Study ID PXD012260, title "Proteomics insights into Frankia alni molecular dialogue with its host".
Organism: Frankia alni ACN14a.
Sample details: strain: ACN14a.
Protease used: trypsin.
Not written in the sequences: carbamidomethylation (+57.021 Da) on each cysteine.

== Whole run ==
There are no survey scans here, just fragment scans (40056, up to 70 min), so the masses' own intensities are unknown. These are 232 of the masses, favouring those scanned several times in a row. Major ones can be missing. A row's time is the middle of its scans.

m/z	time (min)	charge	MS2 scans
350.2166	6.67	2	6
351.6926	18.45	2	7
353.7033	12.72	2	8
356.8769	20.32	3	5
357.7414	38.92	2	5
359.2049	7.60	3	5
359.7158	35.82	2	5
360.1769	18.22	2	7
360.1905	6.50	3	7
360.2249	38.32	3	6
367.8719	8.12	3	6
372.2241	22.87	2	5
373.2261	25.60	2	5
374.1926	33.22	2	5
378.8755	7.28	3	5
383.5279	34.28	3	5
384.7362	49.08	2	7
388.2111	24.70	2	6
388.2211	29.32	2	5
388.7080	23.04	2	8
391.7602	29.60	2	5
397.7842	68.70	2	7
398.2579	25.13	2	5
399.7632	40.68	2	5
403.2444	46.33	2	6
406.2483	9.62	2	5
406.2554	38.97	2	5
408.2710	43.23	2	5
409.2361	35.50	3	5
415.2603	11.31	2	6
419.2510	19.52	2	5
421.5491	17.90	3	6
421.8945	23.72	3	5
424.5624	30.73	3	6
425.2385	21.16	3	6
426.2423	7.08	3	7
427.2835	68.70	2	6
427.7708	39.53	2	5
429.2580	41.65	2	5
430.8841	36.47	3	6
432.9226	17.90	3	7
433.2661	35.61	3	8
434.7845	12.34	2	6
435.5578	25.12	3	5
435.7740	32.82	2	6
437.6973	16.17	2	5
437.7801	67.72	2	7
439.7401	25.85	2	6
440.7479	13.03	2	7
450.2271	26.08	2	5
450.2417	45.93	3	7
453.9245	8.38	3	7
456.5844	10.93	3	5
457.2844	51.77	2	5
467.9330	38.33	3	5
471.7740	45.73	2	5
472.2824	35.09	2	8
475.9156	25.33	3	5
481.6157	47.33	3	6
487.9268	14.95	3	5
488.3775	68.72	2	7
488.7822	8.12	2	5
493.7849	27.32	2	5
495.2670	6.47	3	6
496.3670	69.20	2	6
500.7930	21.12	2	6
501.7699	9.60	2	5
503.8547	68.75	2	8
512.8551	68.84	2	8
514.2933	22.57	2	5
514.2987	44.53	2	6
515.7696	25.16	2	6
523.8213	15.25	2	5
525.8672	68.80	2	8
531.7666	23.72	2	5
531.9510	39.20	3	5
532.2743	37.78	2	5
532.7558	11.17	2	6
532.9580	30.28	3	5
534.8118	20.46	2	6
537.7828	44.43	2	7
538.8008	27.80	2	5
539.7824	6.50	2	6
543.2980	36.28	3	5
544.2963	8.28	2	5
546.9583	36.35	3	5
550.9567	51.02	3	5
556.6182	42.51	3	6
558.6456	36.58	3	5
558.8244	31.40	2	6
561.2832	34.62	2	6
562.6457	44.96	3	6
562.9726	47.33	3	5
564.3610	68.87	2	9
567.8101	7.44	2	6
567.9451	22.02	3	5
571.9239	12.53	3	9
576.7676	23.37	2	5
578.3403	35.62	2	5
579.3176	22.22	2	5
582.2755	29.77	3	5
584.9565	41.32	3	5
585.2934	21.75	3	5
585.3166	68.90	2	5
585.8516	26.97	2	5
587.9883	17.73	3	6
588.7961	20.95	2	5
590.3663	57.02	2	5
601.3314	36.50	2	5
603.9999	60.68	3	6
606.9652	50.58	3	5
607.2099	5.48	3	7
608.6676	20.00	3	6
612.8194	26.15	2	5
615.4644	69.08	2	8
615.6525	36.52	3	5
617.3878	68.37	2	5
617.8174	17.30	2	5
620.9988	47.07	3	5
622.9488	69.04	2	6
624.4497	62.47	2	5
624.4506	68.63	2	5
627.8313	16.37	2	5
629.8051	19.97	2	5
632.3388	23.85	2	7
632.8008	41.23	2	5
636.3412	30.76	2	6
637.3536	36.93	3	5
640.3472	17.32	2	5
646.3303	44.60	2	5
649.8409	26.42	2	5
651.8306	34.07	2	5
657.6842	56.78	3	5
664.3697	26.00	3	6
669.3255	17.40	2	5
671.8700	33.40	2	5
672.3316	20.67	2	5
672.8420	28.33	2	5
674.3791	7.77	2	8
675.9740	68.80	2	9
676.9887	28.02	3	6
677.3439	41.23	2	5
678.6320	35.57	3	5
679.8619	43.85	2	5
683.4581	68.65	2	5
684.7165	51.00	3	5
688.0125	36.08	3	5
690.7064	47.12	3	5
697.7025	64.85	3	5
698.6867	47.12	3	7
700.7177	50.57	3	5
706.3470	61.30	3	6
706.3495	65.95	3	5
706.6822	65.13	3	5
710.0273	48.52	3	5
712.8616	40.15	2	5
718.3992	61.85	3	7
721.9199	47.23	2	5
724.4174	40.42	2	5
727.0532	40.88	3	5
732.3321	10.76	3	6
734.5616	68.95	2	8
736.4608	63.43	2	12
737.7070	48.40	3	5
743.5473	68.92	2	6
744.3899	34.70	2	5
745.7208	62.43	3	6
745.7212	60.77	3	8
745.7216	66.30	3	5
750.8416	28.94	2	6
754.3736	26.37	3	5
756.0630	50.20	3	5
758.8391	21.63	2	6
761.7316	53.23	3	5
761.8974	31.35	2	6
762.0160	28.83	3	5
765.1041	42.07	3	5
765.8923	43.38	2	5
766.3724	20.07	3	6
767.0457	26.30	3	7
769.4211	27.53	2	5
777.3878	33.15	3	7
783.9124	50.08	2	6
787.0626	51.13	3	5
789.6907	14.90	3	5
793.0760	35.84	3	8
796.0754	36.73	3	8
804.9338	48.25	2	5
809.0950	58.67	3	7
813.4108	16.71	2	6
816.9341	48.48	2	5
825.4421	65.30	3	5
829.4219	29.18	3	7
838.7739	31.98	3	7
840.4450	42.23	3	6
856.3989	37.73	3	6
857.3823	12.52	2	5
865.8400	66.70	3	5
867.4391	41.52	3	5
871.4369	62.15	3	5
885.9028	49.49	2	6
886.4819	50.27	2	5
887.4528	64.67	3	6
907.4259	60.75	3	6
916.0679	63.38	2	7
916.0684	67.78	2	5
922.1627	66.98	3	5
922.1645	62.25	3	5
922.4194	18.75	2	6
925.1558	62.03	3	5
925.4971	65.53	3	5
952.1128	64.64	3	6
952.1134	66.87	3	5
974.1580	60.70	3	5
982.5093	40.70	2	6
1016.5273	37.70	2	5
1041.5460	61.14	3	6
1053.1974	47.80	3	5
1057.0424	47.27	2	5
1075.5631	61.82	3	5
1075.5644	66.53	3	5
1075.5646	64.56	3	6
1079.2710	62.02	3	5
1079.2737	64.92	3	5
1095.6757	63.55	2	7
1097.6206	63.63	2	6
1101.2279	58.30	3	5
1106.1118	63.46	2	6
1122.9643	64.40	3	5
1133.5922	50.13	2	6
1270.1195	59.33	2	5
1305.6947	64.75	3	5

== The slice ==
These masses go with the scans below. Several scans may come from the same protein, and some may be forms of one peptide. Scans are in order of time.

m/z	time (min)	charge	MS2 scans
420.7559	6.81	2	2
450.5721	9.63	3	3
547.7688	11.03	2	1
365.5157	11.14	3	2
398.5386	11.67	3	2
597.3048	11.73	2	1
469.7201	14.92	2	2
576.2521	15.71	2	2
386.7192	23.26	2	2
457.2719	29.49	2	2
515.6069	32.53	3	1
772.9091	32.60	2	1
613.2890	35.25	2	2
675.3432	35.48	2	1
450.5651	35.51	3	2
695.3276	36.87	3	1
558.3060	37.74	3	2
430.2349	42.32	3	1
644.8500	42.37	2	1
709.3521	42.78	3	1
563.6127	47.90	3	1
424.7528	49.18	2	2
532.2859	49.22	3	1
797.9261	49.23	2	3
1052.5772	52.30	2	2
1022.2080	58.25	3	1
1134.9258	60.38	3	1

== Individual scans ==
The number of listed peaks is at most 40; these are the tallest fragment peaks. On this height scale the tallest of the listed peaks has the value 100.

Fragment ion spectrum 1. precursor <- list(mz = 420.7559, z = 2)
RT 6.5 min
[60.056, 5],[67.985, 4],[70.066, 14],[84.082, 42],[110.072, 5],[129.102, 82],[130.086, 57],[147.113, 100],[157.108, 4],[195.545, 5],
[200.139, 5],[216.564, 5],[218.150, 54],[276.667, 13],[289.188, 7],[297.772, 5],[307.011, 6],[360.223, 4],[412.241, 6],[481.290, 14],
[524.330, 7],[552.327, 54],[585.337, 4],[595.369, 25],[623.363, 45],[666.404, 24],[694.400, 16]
Marked peaks: 70.066 = imm. P, 84.082 = imm. K-NH3, 129.102 = y(1)-H2O, 130.086 = y(1)-NH3, 147.113 = y(1), 200.139 = y(2)-H2O, 218.150 = y(2), 276.667 = b(6)(2+), 289.188 = y(3), 360.223 = y(4), 412.241 = precursor-NH3(2+), 481.290 = b(5), 524.330 = a(6), 552.327 = b(6), 585.337 = y(7), 595.369 = a(7), 623.363 = b(7), 666.404 = a(8), 694.400 = b(8)
Peptide candidates:
* RVGPAAAAK (0.99)

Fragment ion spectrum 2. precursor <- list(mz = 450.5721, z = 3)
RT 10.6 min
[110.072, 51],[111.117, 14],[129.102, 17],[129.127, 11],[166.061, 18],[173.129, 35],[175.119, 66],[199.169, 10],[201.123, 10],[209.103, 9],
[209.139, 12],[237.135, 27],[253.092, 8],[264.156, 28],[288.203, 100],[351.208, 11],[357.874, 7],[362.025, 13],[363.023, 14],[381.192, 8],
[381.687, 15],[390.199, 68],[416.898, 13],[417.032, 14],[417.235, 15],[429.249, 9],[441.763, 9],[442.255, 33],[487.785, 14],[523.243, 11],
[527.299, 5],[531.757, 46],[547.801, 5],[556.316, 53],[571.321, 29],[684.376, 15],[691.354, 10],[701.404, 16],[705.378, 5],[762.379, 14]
Marked peaks: 110.072 = imm. H, 175.119 = y(1), 253.092 = int(DH), 264.156 = b(4)(2+), 288.203 = y(2), 381.192 = b(6)-H2O(2+), 381.687 = b(6)-NH3(2+), 390.199 = b(6)(2+), 523.243 = b(9)-NH3(2+), 527.299 = b(4), 531.757 = b(9)(2+), 571.321 = y(5)
Peptide candidates:
* RVRDHDPADIR (0.90)

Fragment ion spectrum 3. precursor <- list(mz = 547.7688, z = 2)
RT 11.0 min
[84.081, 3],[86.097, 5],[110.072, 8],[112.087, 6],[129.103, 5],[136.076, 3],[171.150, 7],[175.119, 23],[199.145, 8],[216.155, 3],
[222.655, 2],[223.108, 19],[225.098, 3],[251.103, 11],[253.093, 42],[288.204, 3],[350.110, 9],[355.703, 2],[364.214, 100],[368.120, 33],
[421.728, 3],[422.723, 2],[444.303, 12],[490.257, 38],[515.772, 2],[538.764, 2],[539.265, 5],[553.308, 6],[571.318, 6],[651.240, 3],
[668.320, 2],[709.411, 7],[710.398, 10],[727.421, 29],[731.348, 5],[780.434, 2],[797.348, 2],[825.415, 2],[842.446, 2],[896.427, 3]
Marked peaks: 86.097 = imm. L/I, 110.072 = imm. H, 112.087 = imm. R-NH3, 175.119 = y(1), 225.098 = a(2), 253.093 = b(2), 350.110 = b(3)-H2O, 355.703 = y(6)-NH3(2+), 364.214 = y(6)(2+), 368.120 = b(3), 421.728 = y(7)(2+), 444.303 = y(3), 490.257 = y(8)(2+), 538.764 = precursor-H2O(2+), 553.308 = int(PADIR), 651.240 = b(6), 709.411 = y(6)-H2O, 710.398 = y(6)-NH3, 727.421 = y(6), 825.415 = y(7)-NH3, 842.446 = y(7)
Peptide candidates:
* DHDPADIRR (0.98)

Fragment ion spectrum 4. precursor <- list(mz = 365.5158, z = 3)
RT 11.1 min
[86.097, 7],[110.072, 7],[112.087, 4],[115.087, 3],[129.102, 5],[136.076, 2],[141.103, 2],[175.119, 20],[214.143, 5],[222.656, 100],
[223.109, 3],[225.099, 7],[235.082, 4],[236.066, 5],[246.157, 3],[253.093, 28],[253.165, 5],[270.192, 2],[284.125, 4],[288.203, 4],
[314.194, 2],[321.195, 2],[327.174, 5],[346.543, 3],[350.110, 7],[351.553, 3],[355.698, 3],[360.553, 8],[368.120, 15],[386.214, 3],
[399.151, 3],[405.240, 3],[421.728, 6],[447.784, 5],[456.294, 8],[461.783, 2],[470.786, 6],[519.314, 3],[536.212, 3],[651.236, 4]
Same neutral mass as scan 3, in a different charge state and at about the same time. Shared peaks include that scan's b(2), b(3), b(6), y(1) and y(7)(2+).
Marked peaks: 86.097 = imm. L/I, 110.072 = imm. H, 112.087 = imm. R-NH3, 175.119 = y(1), 214.143 = y(3)-NH3(2+), 222.656 = y(3)(2+), 225.099 = a(2), 235.082 = b(2)-H2O, 253.093 = b(2), 270.192 = int(IR), 284.125 = int(DPA), 314.194 = y(2)-NH3, 327.174 = y(8)(3+), 350.110 = b(3)-H2O, 355.698 = y(6)-NH3(2+), 368.120 = b(3), 399.151 = int(DPAD), 421.728 = y(7)(2+), 536.212 = b(5), 651.236 = b(6)
Peptide candidates:
* DHDPADIRR (0.99)

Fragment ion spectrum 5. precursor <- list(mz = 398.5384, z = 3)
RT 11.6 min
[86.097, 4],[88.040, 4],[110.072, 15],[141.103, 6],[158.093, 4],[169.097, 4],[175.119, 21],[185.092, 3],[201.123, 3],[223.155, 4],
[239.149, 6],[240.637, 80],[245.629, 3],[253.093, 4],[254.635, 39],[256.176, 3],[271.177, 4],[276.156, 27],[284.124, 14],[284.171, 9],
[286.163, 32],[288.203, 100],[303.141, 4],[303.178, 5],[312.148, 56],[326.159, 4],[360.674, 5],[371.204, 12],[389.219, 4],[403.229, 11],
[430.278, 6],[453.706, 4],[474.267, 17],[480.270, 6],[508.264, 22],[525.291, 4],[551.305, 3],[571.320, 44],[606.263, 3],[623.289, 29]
Compared with scan 2, this peptide measures about 156.10 Da lighter. Shared peaks include scan 2's y(1), y(2) and y(5). Shifted by that mass, divided by the ion's charge: scan 2's b(4) to 371.204 (b(3) here), b(6)(2+) to 312.148 (b(5)(2+) here), b(9)(2+) to 453.706 (b(8)(2+) here).
Marked peaks: 86.097 = imm. L/I, 88.040 = imm. D, 110.072 = imm. H, 141.103 = int(PA-CO), 158.093 = y(1)-NH3, 169.097 = int(PA), 175.119 = y(1), 239.149 = b(2)-NH3, 245.629 = b(4)-H2O(2+), 253.093 = int(DH), 254.635 = b(4)(2+), 256.176 = b(2), 271.177 = y(2)-NH3, 284.124 = int(DPA), 286.163 = y(5)(2+), 288.203 = y(2), 303.141 = b(5)-H2O(2+), 312.148 = b(5)(2+), 360.674 = b(6)(2+), 371.204 = b(3), 403.229 = y(3), 453.706 = b(8)(2+), 474.267 = y(4), 480.270 = a(4), 508.264 = b(4), 571.320 = y(5), 606.263 = b(5)-NH3, 623.289 = b(5)
Peptide candidates:
* VRDHDPADIR (0.99)

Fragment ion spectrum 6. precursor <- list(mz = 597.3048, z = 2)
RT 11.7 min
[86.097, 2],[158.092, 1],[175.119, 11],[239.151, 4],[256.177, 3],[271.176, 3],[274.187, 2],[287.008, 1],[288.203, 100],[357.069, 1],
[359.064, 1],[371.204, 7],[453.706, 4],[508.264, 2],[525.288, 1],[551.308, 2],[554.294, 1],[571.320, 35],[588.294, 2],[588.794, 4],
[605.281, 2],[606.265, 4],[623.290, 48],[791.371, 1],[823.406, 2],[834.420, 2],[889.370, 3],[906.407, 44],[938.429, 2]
The same neutral mass as scan 5, in a different charge state and at about the same time. Shared peaks include scan 5's b(2), b(3), b(4), b(5), b(8)(2+), y(1), y(2) and y(5).
Marked peaks: 86.097 = imm. L/I, 158.092 = y(1)-NH3, 175.119 = y(1), 239.151 = b(2)-NH3, 256.177 = b(2), 271.176 = y(2)-NH3, 288.203 = y(2), 371.204 = b(3), 453.706 = b(8)(2+), 508.264 = b(4), 554.294 = y(5)-NH3, 571.320 = y(5), 588.294 = precursor-H2O(2+), 588.794 = precursor-NH3(2+), 605.281 = b(5)-H2O, 606.265 = b(5)-NH3, 623.290 = b(5), 823.406 = y(7), 906.407 = b(8), 938.429 = y(8)
Peptide candidates:
* VRDHDPADIR (0.99)

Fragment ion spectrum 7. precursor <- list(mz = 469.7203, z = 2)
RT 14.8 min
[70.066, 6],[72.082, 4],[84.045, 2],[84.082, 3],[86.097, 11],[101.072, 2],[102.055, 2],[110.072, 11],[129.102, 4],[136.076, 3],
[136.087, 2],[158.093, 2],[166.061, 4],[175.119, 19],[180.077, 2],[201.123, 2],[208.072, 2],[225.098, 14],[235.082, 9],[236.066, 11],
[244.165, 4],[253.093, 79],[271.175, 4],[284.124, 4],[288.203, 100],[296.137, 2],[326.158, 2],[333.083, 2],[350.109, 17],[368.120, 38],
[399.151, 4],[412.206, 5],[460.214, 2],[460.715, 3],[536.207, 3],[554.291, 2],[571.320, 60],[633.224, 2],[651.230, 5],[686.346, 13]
Relative to scan 3, this peptide measures about 156.10 Da lighter. The peaks in common include that scan's b(2), b(3), b(6) and y(1). Moved by the same mass, divided by the ion's charge: that scan's y(3) to 288.203 (y(2) here), y(6) to 571.320 (y(5) here), y(7) to 686.346 (y(6) here), y(8)(2+) to 412.206 (y(7)(2+) here).
Marked peaks: 70.066 = imm. P, 86.097 = imm. L/I, 110.072 = imm. H, 158.093 = y(1)-NH3, 175.119 = y(1), 225.098 = a(2), 235.082 = b(2)-H2O, 253.093 = b(2), 271.175 = y(2)-NH3, 284.124 = int(DPA), 288.203 = y(2), 350.109 = b(3)-H2O, 368.120 = b(3), 399.151 = int(DPAD), 412.206 = y(7)(2+), 460.715 = precursor-H2O(2+), 536.207 = b(5), 554.291 = y(5)-NH3, 571.320 = y(5), 633.224 = b(6)-H2O, 651.230 = b(6), 686.346 = y(6)
Peptide candidates:
* DHDPADIR (0.99)

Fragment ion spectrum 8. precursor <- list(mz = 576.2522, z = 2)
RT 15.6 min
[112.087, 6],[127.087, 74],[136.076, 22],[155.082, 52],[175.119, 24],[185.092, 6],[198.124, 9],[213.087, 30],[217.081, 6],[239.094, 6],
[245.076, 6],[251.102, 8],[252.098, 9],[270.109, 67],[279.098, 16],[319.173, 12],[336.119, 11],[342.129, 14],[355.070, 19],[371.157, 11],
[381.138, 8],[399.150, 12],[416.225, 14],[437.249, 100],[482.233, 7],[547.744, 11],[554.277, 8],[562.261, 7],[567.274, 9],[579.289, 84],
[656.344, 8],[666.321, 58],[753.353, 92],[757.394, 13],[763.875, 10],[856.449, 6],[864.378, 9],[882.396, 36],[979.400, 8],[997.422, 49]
Marked peaks: 112.087 = imm. R-NH3, 127.087 = a(2), 136.076 = imm. Y, 155.082 = b(2), 175.119 = y(1), 185.092 = int(SP), 213.087 = int(PD), 217.081 = int(ES), 245.076 = int(DE), 252.098 = b(3)-H2O, 270.109 = b(3), 319.173 = y(3), 342.129 = int(PDE), 371.157 = a(4), 381.138 = b(4)-H2O, 399.150 = b(4), 482.233 = y(4), 547.744 = y(10)(2+), 562.261 = y(5)-NH3, 579.289 = y(5), 666.321 = y(6), 753.353 = y(7), 864.378 = y(8)-H2O, 882.396 = y(8), 997.422 = y(9)
Peptide candidates:
* GPDESSPYGSR (0.99)

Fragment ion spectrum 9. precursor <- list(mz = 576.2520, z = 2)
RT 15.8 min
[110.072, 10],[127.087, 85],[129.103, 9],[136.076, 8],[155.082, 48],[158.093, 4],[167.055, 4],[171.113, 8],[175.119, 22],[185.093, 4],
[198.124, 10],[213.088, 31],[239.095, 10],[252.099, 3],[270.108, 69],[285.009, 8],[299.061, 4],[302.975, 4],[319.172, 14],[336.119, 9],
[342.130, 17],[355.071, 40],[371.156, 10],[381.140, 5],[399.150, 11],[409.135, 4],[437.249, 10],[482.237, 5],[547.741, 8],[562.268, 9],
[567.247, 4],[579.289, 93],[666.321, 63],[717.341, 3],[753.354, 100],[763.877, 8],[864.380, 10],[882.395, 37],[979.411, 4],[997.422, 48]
Same precursor as scan 8 and at about the same time. Recurring here: scan 8's y(3), y(4), y(5), y(6), y(7), y(8), y(9) and y(10)(2+).
Marked peaks: 127.087 = a(2), 136.076 = imm. Y, 155.082 = b(2), 158.093 = y(1)-NH3, 175.119 = y(1), 185.093 = int(SP), 213.088 = int(PD), 252.099 = b(3)-H2O, 270.108 = b(3), 319.172 = y(3), 342.130 = int(PDE), 371.156 = a(4), 381.140 = b(4)-H2O, 399.150 = b(4), 482.237 = y(4), 547.741 = y(10)(2+), 562.268 = y(5)-NH3, 567.247 = precursor-H2O(2+), 579.289 = y(5), 666.321 = y(6), 753.354 = y(7), 864.380 = y(8)-H2O, 882.395 = y(8), 979.411 = y(9)-H2O, 997.422 = y(9)
Peptide candidates:
* GPDESSPYGSR (0.99)

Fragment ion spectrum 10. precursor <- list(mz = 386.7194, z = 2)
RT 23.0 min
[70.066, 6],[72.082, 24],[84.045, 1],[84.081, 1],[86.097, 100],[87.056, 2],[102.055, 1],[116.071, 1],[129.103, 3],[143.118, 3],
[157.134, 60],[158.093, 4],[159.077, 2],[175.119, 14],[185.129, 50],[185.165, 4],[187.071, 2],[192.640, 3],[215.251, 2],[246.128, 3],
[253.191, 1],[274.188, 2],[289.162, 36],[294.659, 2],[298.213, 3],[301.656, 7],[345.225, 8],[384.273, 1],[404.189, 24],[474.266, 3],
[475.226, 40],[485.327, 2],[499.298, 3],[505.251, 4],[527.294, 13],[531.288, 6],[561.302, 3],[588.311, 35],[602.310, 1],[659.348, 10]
Marked peaks: 86.097 = imm. L/I, 157.134 = a(2), 158.093 = y(1)-NH3, 159.077 = int(AD-CO), 175.119 = y(1), 185.129 = b(2), 187.071 = int(AD), 289.162 = y(3), 294.659 = y(6)(2+), 298.213 = b(3), 404.189 = y(4), 475.226 = y(5), 588.311 = y(6), 659.348 = y(7)
Peptide candidates:
* LALADGGR (0.99)
Another precursor seems to contribute: VRGVDVGEAVR (3+), giving 274.188 = y(2), 345.225 = y(3), 474.266 = y(4), 527.294 = b(5), 531.288 = y(5)

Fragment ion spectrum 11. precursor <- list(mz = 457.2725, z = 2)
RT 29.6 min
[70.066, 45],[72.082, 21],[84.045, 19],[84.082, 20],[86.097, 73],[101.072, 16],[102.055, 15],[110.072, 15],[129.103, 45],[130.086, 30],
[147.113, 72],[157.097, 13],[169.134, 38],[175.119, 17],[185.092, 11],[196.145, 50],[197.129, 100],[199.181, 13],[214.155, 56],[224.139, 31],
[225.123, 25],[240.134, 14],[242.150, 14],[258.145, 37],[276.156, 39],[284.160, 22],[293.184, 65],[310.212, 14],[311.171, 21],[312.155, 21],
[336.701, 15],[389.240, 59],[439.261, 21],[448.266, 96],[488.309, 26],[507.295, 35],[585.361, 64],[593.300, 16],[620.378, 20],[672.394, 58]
Marked peaks: 70.066 = imm. P, 72.082 = imm. V, 84.045 = imm. E-H2O, 84.082 = imm. K-NH3, 86.097 = imm. L/I, 101.072 = a(1), 102.055 = imm. E, 129.103 = y(1)-H2O, 130.086 = y(1)-NH3, 147.113 = y(1), 157.097 = int(SP-CO), 169.134 = int(PV-CO), 185.092 = int(SP), 197.129 = int(PV), 214.155 = a(2), 224.139 = b(2)-H2O, 225.123 = b(2)-NH3, 242.150 = b(2), 258.145 = y(2)-H2O, 276.156 = y(2), 284.160 = int(SPV), 293.184 = y(5)(2+), 310.212 = int(PVL), 311.171 = b(3)-H2O, 312.155 = b(3)-NH3, 336.701 = y(6)(2+), 389.240 = y(3), 448.266 = precursor-H2O(2+), 488.309 = y(4), 507.295 = b(5)-H2O, 585.361 = y(5), 620.378 = b(6)-H2O, 672.394 = y(6)
Peptide candidates:
* QLSPVLEK (0.99)

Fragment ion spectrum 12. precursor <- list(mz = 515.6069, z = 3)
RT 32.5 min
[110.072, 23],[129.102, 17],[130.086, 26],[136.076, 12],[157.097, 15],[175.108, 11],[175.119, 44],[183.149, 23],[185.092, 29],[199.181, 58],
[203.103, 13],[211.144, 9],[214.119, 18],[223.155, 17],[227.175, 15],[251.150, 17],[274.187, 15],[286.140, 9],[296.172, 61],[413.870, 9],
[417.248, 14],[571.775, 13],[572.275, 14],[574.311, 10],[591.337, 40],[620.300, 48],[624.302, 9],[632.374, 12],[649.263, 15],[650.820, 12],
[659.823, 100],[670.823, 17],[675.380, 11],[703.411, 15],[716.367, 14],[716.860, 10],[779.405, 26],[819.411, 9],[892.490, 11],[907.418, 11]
Marked peaks: 136.076 = imm. Y, 175.119 = y(1), 199.181 = a(2), 227.175 = b(2), 417.248 = y(3), 572.275 = y(9)-NH3(2+), 624.302 = y(10)(2+), 650.820 = y(11)-H2O(2+), 659.823 = y(11)(2+), 716.367 = y(12)(2+), 907.418 = y(7)
Peptide candidates:
* LIASPRPYDDIER (0.99)

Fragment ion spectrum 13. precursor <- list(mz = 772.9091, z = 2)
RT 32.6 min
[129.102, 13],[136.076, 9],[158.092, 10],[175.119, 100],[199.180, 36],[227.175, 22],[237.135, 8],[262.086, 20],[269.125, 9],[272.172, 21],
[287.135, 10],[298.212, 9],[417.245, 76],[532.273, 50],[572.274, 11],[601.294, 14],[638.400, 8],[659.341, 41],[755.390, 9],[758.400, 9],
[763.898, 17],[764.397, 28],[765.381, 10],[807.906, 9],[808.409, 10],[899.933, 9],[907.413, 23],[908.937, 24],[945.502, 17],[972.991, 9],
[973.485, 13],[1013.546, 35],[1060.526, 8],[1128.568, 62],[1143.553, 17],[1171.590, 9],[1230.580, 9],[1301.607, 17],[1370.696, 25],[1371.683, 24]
Same neutral mass as scan 12, at another charge and at about the same time. The peaks in common include scan 12's b(2), y(1), y(3) and y(7).
Marked peaks: 136.076 = imm. Y, 158.092 = y(1)-NH3, 175.119 = y(1), 199.180 = a(2), 227.175 = b(2), 287.135 = y(2)-NH3, 298.212 = b(3), 417.245 = y(3), 532.273 = y(4), 572.274 = y(9)-NH3(2+), 638.400 = b(6), 763.898 = precursor-H2O(2+), 764.397 = precursor-NH3(2+), 907.413 = y(7), 1013.546 = b(9), 1128.568 = b(10), 1143.553 = y(9)-NH3, 1230.580 = y(10)-NH3, 1301.607 = y(11)-NH3, 1370.696 = b(12)
Peptide candidates:
* LIASPRPYDDIER (0.99)

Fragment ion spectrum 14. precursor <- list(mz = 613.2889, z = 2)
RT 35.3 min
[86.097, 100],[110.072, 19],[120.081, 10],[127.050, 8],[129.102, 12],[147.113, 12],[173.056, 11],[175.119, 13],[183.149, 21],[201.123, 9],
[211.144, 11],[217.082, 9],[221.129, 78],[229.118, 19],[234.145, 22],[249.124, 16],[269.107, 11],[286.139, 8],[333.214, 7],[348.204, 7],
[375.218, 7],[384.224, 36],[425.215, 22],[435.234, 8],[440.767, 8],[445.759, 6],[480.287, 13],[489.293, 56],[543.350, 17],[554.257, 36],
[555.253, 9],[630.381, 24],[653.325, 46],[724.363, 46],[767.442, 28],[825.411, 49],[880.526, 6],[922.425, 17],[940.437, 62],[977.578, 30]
Marked peaks: 86.097 = imm. L/I, 173.056 = b(2), 175.119 = y(1), 201.123 = int(DI-CO), 217.082 = int(DT), 229.118 = int(DI), 286.139 = b(3), 425.215 = y(3), 554.257 = y(4), 653.325 = y(5), 724.363 = y(6), 825.411 = y(7), 922.425 = y(8)-H2O, 940.437 = y(8)
Peptide candidates:
* GDIDTAVESYR (0.99)
Another precursor seems to contribute: TFPLHSPIVSK (2+), giving 147.113 = y(1), 234.145 = y(2), 249.124 = b(2), 333.214 = y(3), 543.350 = y(5), 630.381 = y(6), 767.442 = y(7), 880.526 = y(8), 977.578 = y(9)

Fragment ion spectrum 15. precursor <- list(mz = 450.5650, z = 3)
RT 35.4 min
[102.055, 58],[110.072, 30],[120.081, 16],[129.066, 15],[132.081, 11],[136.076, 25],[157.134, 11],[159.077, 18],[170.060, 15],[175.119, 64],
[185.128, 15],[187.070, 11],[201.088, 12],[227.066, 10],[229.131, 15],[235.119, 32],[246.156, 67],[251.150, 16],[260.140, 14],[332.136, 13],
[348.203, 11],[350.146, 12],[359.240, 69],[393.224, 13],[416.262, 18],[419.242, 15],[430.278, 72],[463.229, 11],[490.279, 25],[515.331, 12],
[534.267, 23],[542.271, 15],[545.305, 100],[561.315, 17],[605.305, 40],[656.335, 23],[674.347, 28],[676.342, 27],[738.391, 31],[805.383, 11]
Marked peaks: 102.055 = imm. E, 110.072 = imm. H, 157.134 = int(LA-CO), 159.077 = int(DA-CO), 175.119 = y(1), 185.128 = int(LA), 187.070 = int(DA), 201.088 = int(AE), 229.131 = y(2)-NH3, 235.119 = int(PH), 246.156 = y(2), 251.150 = int(HL), 332.136 = b(3)-H2O, 348.203 = int(PHL), 350.146 = b(3), 359.240 = y(3), 393.224 = int(HLAA), 419.242 = int(PHLA), 430.278 = y(4), 463.229 = b(4), 490.279 = int(PHLAA), 534.267 = b(5), 545.305 = y(5), 561.315 = int(PHLAAA), 605.305 = b(6), 656.335 = y(6)-H2O, 674.347 = y(6), 676.342 = b(7), 805.383 = b(8)
Peptide candidates:
* DPHLAAAEDALAR (0.99)

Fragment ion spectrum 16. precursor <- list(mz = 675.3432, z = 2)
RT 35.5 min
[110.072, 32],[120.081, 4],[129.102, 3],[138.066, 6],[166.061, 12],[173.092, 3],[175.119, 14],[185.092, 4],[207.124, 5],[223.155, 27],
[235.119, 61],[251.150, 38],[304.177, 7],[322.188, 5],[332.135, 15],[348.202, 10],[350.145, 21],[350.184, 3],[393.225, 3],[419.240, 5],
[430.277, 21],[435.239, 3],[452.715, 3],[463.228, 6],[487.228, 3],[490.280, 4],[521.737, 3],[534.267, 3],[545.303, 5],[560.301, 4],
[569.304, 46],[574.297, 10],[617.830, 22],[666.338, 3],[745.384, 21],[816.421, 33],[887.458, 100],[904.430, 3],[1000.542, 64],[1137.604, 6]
The same neutral mass as scan 15, in a different charge state and at about the same time. Shared peaks include scan 15's b(3), b(4), b(5), y(1), y(4) and y(5).
Marked peaks: 110.072 = imm. H, 175.119 = y(1), 185.092 = a(2), 207.124 = int(PH-CO), 223.155 = int(HL-CO), 235.119 = int(PH), 251.150 = int(HL), 322.188 = int(HLA), 332.135 = b(3)-H2O, 348.202 = int(PHL), 350.145 = b(3), 393.225 = int(HLAA), 419.240 = int(PHLA), 430.277 = y(4), 463.228 = b(4), 490.280 = int(PHLAA), 534.267 = b(5), 545.303 = y(5), 560.301 = y(11)-H2O(2+), 569.304 = y(11)(2+), 617.830 = y(12)(2+), 666.338 = precursor-H2O(2+), 745.384 = y(7), 816.421 = y(8), 887.458 = y(9), 1000.542 = y(10), 1137.604 = y(11)
Peptide candidates:
* DPHLAAAEDALAR (0.99)

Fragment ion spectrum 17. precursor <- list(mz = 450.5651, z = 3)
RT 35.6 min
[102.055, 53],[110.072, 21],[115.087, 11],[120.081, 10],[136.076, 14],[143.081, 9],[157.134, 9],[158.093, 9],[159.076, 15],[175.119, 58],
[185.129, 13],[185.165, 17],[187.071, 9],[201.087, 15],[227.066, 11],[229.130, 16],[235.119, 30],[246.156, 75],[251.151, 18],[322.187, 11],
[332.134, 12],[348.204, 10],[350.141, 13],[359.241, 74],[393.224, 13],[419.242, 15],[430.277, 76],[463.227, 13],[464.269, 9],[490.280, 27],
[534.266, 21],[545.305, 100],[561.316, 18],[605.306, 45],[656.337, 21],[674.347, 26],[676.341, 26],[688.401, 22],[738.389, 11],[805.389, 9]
Same precursor as scan 15 and at about the same time. Recurring here: scan 15's b(7), b(8), y(1), y(2), y(3), y(4), y(5) and y(6).
Marked peaks: 102.055 = imm. E, 110.072 = imm. H, 115.087 = int(AA-CO), 143.081 = int(AA), 157.134 = int(LA-CO), 158.093 = y(1)-NH3, 159.076 = int(DA-CO), 175.119 = y(1), 185.129 = int(LA), 187.071 = int(DA), 201.087 = int(AE), 229.130 = y(2)-NH3, 235.119 = int(PH), 246.156 = y(2), 251.151 = int(HL), 322.187 = int(HLA), 332.134 = b(3)-H2O, 348.204 = int(PHL), 359.241 = y(3), 393.224 = int(HLAA), 419.242 = int(PHLA), 430.277 = y(4), 463.227 = b(4), 490.280 = int(PHLAA), 534.266 = b(5), 545.305 = y(5), 561.316 = int(PHLAAA), 605.306 = b(6), 656.337 = y(6)-H2O, 674.347 = y(6), 676.341 = b(7), 805.389 = b(8)
Peptide candidates:
* DPHLAAAEDALAR (0.99)

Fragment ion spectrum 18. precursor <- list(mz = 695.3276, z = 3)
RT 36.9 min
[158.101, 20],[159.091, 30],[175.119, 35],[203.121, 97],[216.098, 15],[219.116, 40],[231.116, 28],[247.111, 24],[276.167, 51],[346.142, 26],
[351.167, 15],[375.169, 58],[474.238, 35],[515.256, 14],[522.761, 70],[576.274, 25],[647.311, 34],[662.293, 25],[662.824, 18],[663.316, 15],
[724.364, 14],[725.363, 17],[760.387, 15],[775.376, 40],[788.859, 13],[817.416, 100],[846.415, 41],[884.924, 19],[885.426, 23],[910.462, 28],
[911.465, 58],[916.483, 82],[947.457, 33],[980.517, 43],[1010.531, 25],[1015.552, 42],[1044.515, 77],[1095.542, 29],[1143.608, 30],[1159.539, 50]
Marked peaks: 159.091 = imm. W, 175.119 = y(1), 884.924 = y(15)(2+), 885.426 = y(15)(2+) 13C
Peptide candidates:
* GAWTGRPFTYDGEHYAVR picked at isotope +1 (0.50)

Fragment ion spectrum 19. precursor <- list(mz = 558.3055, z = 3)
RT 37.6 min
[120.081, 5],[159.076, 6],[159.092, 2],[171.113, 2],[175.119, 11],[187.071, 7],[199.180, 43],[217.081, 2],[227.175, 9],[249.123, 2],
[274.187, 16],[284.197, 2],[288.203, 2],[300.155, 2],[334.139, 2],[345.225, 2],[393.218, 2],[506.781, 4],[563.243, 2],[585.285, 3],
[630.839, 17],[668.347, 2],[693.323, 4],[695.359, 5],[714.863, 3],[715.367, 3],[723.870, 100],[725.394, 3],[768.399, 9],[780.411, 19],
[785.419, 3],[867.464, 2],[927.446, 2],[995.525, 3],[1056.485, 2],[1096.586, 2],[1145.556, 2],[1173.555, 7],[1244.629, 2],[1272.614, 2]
Marked peaks: 120.081 = imm. F, 159.076 = int(TG), 171.113 = int(IG), 175.119 = y(1), 187.071 = int(GE), 199.180 = a(2), 227.175 = b(2), 249.123 = int(FT), 274.187 = y(2), 284.197 = b(3), 300.155 = int(IGE), 334.139 = int(GEF), 393.218 = y(6)(2+), 506.781 = y(9)(2+), 630.839 = y(11)(2+), 695.359 = y(12)(2+), 714.863 = y(13)-H2O(2+), 715.367 = y(13)-H2O(2+) 13C, 723.870 = y(13)(2+), 768.399 = y(6)-NH3, 780.411 = y(14)(2+), 785.419 = y(6), 867.464 = y(7)-NH3, 995.525 = y(9)-NH3
Peptide candidates:
* IIGEFTGAVPEREVR (0.99)

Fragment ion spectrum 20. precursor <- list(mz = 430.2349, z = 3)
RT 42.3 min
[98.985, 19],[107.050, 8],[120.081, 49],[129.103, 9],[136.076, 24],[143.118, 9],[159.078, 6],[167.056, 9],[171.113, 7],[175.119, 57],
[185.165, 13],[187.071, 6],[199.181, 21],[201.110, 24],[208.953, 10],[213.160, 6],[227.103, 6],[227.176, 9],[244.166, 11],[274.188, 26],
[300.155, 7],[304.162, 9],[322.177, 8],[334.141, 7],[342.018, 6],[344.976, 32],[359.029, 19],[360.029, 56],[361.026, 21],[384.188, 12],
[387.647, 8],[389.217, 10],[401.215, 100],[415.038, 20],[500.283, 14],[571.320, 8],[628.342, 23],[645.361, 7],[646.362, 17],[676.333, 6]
Relative to scan 19, this peptide measures about 384.21 Da lighter. The peaks in common include scan 19's b(2) and y(1). Moved by the same mass, divided by the ion's charge: scan 19's y(6) to 401.215 (y(3) here), y(6)(2+) to 201.110 (y(3)(2+) here).
Marked peaks: 120.081 = imm. F, 143.118 = int(IG-CO), 159.078 = int(TG), 171.113 = int(IG), 175.119 = y(1), 187.071 = int(GE), 199.181 = a(2), 201.110 = y(3)(2+), 227.103 = int(PE), 227.176 = b(2), 300.155 = int(IGE), 304.162 = y(2), 334.141 = int(GEF), 384.188 = y(3)-NH3, 401.215 = y(3), 500.283 = y(4), 571.320 = y(5), 628.342 = y(6)
Peptide candidates:
* IIGEFTGAVPER (0.99)

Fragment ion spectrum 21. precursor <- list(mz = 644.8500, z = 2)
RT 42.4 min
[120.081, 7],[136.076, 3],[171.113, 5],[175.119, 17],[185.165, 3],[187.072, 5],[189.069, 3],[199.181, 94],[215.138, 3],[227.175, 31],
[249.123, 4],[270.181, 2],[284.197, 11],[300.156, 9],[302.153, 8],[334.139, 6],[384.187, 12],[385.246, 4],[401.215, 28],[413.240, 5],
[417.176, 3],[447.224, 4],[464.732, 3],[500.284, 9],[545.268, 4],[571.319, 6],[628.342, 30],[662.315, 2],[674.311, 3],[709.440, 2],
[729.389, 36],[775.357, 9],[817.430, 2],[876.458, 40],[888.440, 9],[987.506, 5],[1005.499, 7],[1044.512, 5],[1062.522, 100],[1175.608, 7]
Same neutral mass as scan 20, in a different charge state and at about the same time. Recurring here: that scan's b(2), y(1), y(3), y(4), y(5) and y(6).
Marked peaks: 120.081 = imm. F, 171.113 = int(IG), 175.119 = y(1), 187.072 = int(GE), 199.181 = a(2), 227.175 = b(2), 249.123 = int(FT), 284.197 = b(3), 300.156 = int(IGE), 334.139 = int(GEF), 384.187 = y(3)-NH3, 385.246 = a(4), 401.215 = y(3), 413.240 = b(4), 447.224 = int(IGEF), 500.284 = y(4), 571.319 = y(5), 628.342 = y(6), 729.389 = y(7), 876.458 = y(8), 1005.499 = y(9), 1044.512 = y(10)-H2O, 1062.522 = y(10), 1175.608 = y(11)
Peptide candidates:
* IIGEFTGAVPER (0.99)

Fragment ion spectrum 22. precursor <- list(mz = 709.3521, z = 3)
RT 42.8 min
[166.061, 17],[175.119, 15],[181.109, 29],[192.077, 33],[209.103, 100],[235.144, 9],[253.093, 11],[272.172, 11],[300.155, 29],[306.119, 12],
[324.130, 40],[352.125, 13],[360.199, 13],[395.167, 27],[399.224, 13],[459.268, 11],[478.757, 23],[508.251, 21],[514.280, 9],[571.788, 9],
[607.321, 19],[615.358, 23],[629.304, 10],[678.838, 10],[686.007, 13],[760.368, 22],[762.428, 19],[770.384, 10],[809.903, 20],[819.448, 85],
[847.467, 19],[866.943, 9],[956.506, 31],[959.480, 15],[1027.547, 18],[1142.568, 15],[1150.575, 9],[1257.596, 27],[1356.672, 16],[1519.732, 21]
Marked peaks: 175.119 = y(1), 181.109 = a(2), 209.103 = b(2), 253.093 = int(HD), 300.155 = int(DAL), 306.119 = b(3)-H2O, 324.130 = b(3), 360.199 = y(3), 395.167 = b(4), 399.224 = int(DALV), 459.268 = y(4), 478.757 = y(9)(2+), 508.251 = b(5), 514.280 = y(10)(2+), 571.788 = y(11)(2+), 607.321 = b(6), 615.358 = y(6), 629.304 = y(12)(2+), 678.838 = y(13)(2+), 760.368 = y(14)(2+), 762.428 = y(7), 770.384 = b(7), 809.903 = y(15)(2+), 819.448 = y(8), 956.506 = y(9), 959.480 = y(18)(2+), 1027.547 = y(10), 1142.568 = y(11), 1257.596 = y(12), 1356.672 = y(13), 1519.732 = y(14)
Peptide candidates:
* AHDALVYVDDAHGFGVVGQR (0.99)

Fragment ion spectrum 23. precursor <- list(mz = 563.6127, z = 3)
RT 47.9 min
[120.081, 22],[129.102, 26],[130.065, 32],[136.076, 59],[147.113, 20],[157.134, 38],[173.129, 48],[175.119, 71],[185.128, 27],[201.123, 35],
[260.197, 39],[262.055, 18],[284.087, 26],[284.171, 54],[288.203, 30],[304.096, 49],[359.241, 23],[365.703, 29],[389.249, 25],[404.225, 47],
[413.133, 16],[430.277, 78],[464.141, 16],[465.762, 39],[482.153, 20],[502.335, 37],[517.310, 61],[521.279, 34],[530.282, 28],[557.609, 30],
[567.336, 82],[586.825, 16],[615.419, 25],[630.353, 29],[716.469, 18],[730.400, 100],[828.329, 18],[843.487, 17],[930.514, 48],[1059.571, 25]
Marked peaks: no ion series assigned
Peptide candidates: unassigned

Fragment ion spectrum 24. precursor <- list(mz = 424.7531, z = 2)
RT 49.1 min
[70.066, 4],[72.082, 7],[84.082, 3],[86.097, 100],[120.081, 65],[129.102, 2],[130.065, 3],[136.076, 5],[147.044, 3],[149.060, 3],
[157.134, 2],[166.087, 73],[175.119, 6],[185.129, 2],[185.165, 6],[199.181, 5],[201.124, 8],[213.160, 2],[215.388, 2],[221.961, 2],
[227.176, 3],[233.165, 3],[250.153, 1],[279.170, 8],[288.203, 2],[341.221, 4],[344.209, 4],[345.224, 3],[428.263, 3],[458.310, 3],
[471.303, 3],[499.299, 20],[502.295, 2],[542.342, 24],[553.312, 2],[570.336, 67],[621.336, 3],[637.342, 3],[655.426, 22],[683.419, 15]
Marked peaks: 86.097 = imm. L/I, 120.081 = imm. F, 157.134 = int(LA-CO), 166.087 = y(1), 185.129 = int(LA), 201.124 = int(SL), 250.153 = b(5)(2+), 279.170 = y(2), 428.263 = b(4), 471.303 = a(5), 499.299 = b(5), 542.342 = a(6), 553.312 = b(6)-NH3, 570.336 = b(6), 655.426 = a(7), 683.419 = b(7)
Peptide candidates:
* RSLAAALF (0.98)

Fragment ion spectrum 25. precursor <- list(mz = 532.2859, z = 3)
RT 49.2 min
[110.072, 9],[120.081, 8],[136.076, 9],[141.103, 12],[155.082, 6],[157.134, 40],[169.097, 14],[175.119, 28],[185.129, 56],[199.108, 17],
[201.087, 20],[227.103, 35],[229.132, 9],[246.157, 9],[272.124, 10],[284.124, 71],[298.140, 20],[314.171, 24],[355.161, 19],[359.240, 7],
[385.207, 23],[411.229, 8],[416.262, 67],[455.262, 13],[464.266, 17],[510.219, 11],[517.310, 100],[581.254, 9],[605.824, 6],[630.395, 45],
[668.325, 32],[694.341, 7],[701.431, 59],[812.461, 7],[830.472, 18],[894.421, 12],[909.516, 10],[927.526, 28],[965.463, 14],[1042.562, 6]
Marked peaks: 141.103 = int(AP-CO), 157.134 = a(2), 169.097 = int(AP), 175.119 = y(1), 185.129 = b(2), 199.108 = int(PE-CO), 201.087 = int(AE), 227.103 = int(PE), 229.132 = y(2)-NH3, 246.157 = y(2), 272.124 = int(AEA), 284.124 = int(PAD), 298.140 = int(EAP), 314.171 = b(3), 355.161 = int(APAD), 359.240 = y(3), 385.207 = b(4), 416.262 = y(4), 455.262 = y(9)-H2O(2+), 464.266 = y(9)(2+), 510.219 = int(PADPE), 517.310 = y(5), 581.254 = int(PADPEA), 605.824 = y(12)(2+), 630.395 = y(6), 668.325 = b(7), 701.431 = y(7), 812.461 = y(8)-H2O, 830.472 = y(8), 894.421 = b(9), 909.516 = y(9)-H2O, 927.526 = y(9), 965.463 = b(10), 1042.562 = y(10)
Peptide candidates:
* LAEAPADPEALTGLAR (0.99)

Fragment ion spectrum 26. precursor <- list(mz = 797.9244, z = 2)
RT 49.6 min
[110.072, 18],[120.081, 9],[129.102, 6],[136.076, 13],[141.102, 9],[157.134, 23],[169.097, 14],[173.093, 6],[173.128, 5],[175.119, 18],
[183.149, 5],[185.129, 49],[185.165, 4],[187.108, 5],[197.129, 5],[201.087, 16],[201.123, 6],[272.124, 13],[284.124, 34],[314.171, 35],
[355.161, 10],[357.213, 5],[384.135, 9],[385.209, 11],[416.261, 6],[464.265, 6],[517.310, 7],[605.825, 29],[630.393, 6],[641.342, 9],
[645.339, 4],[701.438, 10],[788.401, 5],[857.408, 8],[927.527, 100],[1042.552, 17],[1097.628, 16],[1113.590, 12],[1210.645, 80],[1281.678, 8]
The same neutral mass as scan 25, in a different charge state and at about the same time. The peaks in common include that scan's y(4), y(5), y(6), y(7), y(9), y(9)(2+), y(10) and y(12)(2+).
Marked peaks: 141.102 = int(AP-CO), 157.134 = a(2), 169.097 = int(AP), 173.093 = int(AE-CO), 175.119 = y(1), 185.129 = b(2), 201.087 = int(AE), 272.124 = int(AEA), 284.124 = int(PAD), 314.171 = b(3), 355.161 = int(APAD), 357.213 = a(4), 385.209 = b(4), 416.261 = y(4), 464.265 = y(9)(2+), 517.310 = y(5), 605.825 = y(12)(2+), 630.393 = y(6), 641.342 = y(13)(2+), 701.438 = y(7), 927.527 = y(9), 1042.552 = y(10), 1113.590 = y(11), 1210.645 = y(12), 1281.678 = y(13)
Peptide candidates:
* LAEAPADPEALTGLAR (0.99)

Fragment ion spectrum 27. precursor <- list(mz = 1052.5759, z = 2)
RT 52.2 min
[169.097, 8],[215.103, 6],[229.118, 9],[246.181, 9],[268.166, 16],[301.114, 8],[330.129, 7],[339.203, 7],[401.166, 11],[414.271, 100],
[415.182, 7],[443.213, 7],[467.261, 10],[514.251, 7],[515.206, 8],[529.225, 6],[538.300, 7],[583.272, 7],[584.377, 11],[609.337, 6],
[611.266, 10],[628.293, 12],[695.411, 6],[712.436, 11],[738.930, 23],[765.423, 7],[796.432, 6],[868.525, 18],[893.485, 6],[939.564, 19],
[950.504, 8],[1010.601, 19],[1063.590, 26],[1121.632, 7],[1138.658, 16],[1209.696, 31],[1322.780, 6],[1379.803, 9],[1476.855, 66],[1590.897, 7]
Marked peaks: 169.097 = int(PA), 215.103 = int(DV), 229.118 = b(2), 246.181 = y(2), 268.166 = int(PGL), 301.114 = int(DAN), 330.129 = int(DVD), 339.203 = int(PGLA), 401.166 = int(DVDA), 414.271 = y(4), 443.213 = b(4), 467.261 = int(PGLAQ), 514.251 = b(5), 538.300 = int(PGLAQA), 584.377 = y(6), 611.266 = b(6)-NH3, 628.293 = b(6), 695.411 = y(7)-NH3, 712.436 = y(7), 738.930 = y(16)(2+), 868.525 = y(9), 939.564 = y(10), 1010.601 = y(11), 1121.632 = y(12)-NH3, 1138.658 = y(12), 1209.696 = y(13), 1322.780 = y(14), 1379.803 = y(15), 1476.855 = y(16), 1590.897 = y(17)
Peptide candidates:
* IDVDANPGLAQAAGVQGIPAVK (0.99)

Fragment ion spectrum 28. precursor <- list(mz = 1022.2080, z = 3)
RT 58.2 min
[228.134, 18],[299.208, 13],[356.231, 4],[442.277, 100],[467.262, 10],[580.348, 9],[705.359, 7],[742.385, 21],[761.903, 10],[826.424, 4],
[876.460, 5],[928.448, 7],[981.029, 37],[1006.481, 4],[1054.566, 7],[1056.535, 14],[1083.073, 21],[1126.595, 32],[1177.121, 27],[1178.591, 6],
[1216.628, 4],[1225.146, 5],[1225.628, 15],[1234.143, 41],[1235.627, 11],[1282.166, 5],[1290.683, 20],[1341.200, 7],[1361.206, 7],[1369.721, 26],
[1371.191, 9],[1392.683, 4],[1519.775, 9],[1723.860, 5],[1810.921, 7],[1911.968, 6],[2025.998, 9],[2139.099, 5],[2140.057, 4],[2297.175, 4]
Marked peaks: 228.134 = b(3), 442.277 = y(4), 467.262 = b(6)-H2O, 580.348 = b(7)-H2O, 705.359 = y(13)(2+), 742.385 = y(7), 761.903 = y(14)(2+), 826.424 = y(15)(2+), 928.448 = y(9), 981.029 = y(18)(2+), 1054.566 = y(19)(2+), 1083.073 = y(20)(2+), 1126.595 = y(21)(2+), 1177.121 = y(22)(2+), 1225.628 = y(23)-NH3(2+), 1234.143 = y(23)(2+), 1282.166 = y(24)-NH3(2+), 1290.683 = y(24)(2+), 1341.200 = y(25)(2+), 1361.206 = y(26)-NH3(2+), 1369.721 = y(26)(2+), 1392.683 = y(13)-NH3
Peptide candidates:
* GLGVGTLNTSGFPIVEIPLRDADNADPLGR (0.99)

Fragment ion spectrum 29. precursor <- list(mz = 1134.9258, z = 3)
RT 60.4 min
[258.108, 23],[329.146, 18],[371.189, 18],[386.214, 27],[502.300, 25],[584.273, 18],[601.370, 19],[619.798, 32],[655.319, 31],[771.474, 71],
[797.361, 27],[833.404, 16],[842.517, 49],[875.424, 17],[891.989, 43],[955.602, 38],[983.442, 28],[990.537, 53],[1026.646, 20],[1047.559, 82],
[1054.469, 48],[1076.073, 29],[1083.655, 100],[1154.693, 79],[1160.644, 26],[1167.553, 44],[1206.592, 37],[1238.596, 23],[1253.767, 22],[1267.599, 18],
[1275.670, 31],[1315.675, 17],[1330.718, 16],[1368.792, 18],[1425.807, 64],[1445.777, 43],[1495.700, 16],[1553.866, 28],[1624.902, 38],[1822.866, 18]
Marked peaks: 258.108 = int(AAD), 329.146 = int(AAAD), 371.189 = b(4), 502.300 = y(4), 601.370 = y(5), 771.474 = y(7), 797.361 = b(8), 842.517 = y(8), 955.602 = y(9), 983.442 = b(10), 1026.646 = y(10), 1054.469 = b(11), 1083.655 = y(11), 1154.693 = y(12), 1167.553 = b(12), 1238.596 = b(13), 1253.767 = y(13), 1368.792 = y(14), 1425.807 = y(15), 1495.700 = b(16), 1553.866 = y(16), 1624.902 = y(17)
Peptide candidates:
* LAADPDDVDAAIAAADLGIAQGDVAGALAGLVEVVR (0.99)

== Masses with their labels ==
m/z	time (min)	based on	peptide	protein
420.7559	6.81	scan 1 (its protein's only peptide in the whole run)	RVGPAAAAK	Enoyl-CoA hydratase/isomerase (Q0RHI5) (rests on one peptide)
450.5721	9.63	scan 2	RVRDHDPADIR	Thioredoxin (Q0RDE1)
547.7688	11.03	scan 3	DHDPADIRR	Thioredoxin (Q0RDE1)
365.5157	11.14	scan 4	DHDPADIRR	Thioredoxin (Q0RDE1)
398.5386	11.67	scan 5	VRDHDPADIR	Thioredoxin (Q0RDE1)
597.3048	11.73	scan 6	VRDHDPADIR	Thioredoxin (Q0RDE1)
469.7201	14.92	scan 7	DHDPADIR	Thioredoxin (Q0RDE1)
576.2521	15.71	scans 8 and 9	GPDESSPYGSR	8-amino-7-oxononanoate synthase (Q0RD74)
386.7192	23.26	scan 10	LALADGGR	Thioredoxin (Q0RDE1)
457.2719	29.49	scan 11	QLSPVLEK	Thioredoxin (Q0RDE1)
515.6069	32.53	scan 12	LIASPRPYDDIER	8-amino-7-oxononanoate synthase (Q0RD74)
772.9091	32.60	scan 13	LIASPRPYDDIER	8-amino-7-oxononanoate synthase (Q0RD74)
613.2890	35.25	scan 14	GDIDTAVESYR	Thioredoxin (Q0RDE1)
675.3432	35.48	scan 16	DPHLAAAEDALAR	Thioredoxin (Q0RDE1)
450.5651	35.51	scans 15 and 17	DPHLAAAEDALAR	Thioredoxin (Q0RDE1)
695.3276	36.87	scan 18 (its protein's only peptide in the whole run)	GAWTGRPFTYDGEHYAVR picked at isotope +1 (uncertain)	ssuD, if the peptide is right (rests on one peptide)
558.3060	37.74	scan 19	IIGEFTGAVPEREVR	Thioredoxin (Q0RDE1)
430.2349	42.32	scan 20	IIGEFTGAVPER	Thioredoxin (Q0RDE1)
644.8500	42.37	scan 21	IIGEFTGAVPER	Thioredoxin (Q0RDE1)
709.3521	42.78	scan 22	AHDALVYVDDAHGFGVVGQR	8-amino-7-oxononanoate synthase (Q0RD74)
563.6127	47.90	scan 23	unknown	-
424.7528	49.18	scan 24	RSLAAALF	Thioredoxin (Q0RDE1)
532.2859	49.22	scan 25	LAEAPADPEALTGLAR	Thioredoxin (Q0RDE1)
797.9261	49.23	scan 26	LAEAPADPEALTGLAR	Thioredoxin (Q0RDE1)
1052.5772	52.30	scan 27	IDVDANPGLAQAAGVQGIPAVK	Thioredoxin (Q0RDE1)
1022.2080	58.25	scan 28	GLGVGTLNTSGFPIVEIPLRDADNADPLGR	8-amino-7-oxononanoate synthase (Q0RD74)
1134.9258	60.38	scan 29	LAADPDDVDAAIAAADLGIAQGDVAGALAGLVEVVR	Thioredoxin (Q0RDE1)

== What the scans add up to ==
- Scans 2, 3, 4, 5, 6, 7, 10, 11, 14, 15, 16, 17, 19, 20, 21, 24, 25, 26, 27 and 29: 14 peptides of Thioredoxin (FRAAL5903, Q0RDE1). These scans cover residues 52-67, 73-94, 101-115, 143-166, 169-184, 190-201, 203-238 and 271-278 of its 278 residues.
- Scans 8, 9, 12, 13, 22 and 28: 4 peptides of 8-amino-7-oxononanoate synthase (FRAAL5974, Q0RD74). These scans cover residues 341-353, 459-489 and 583-612 of its 675 residues.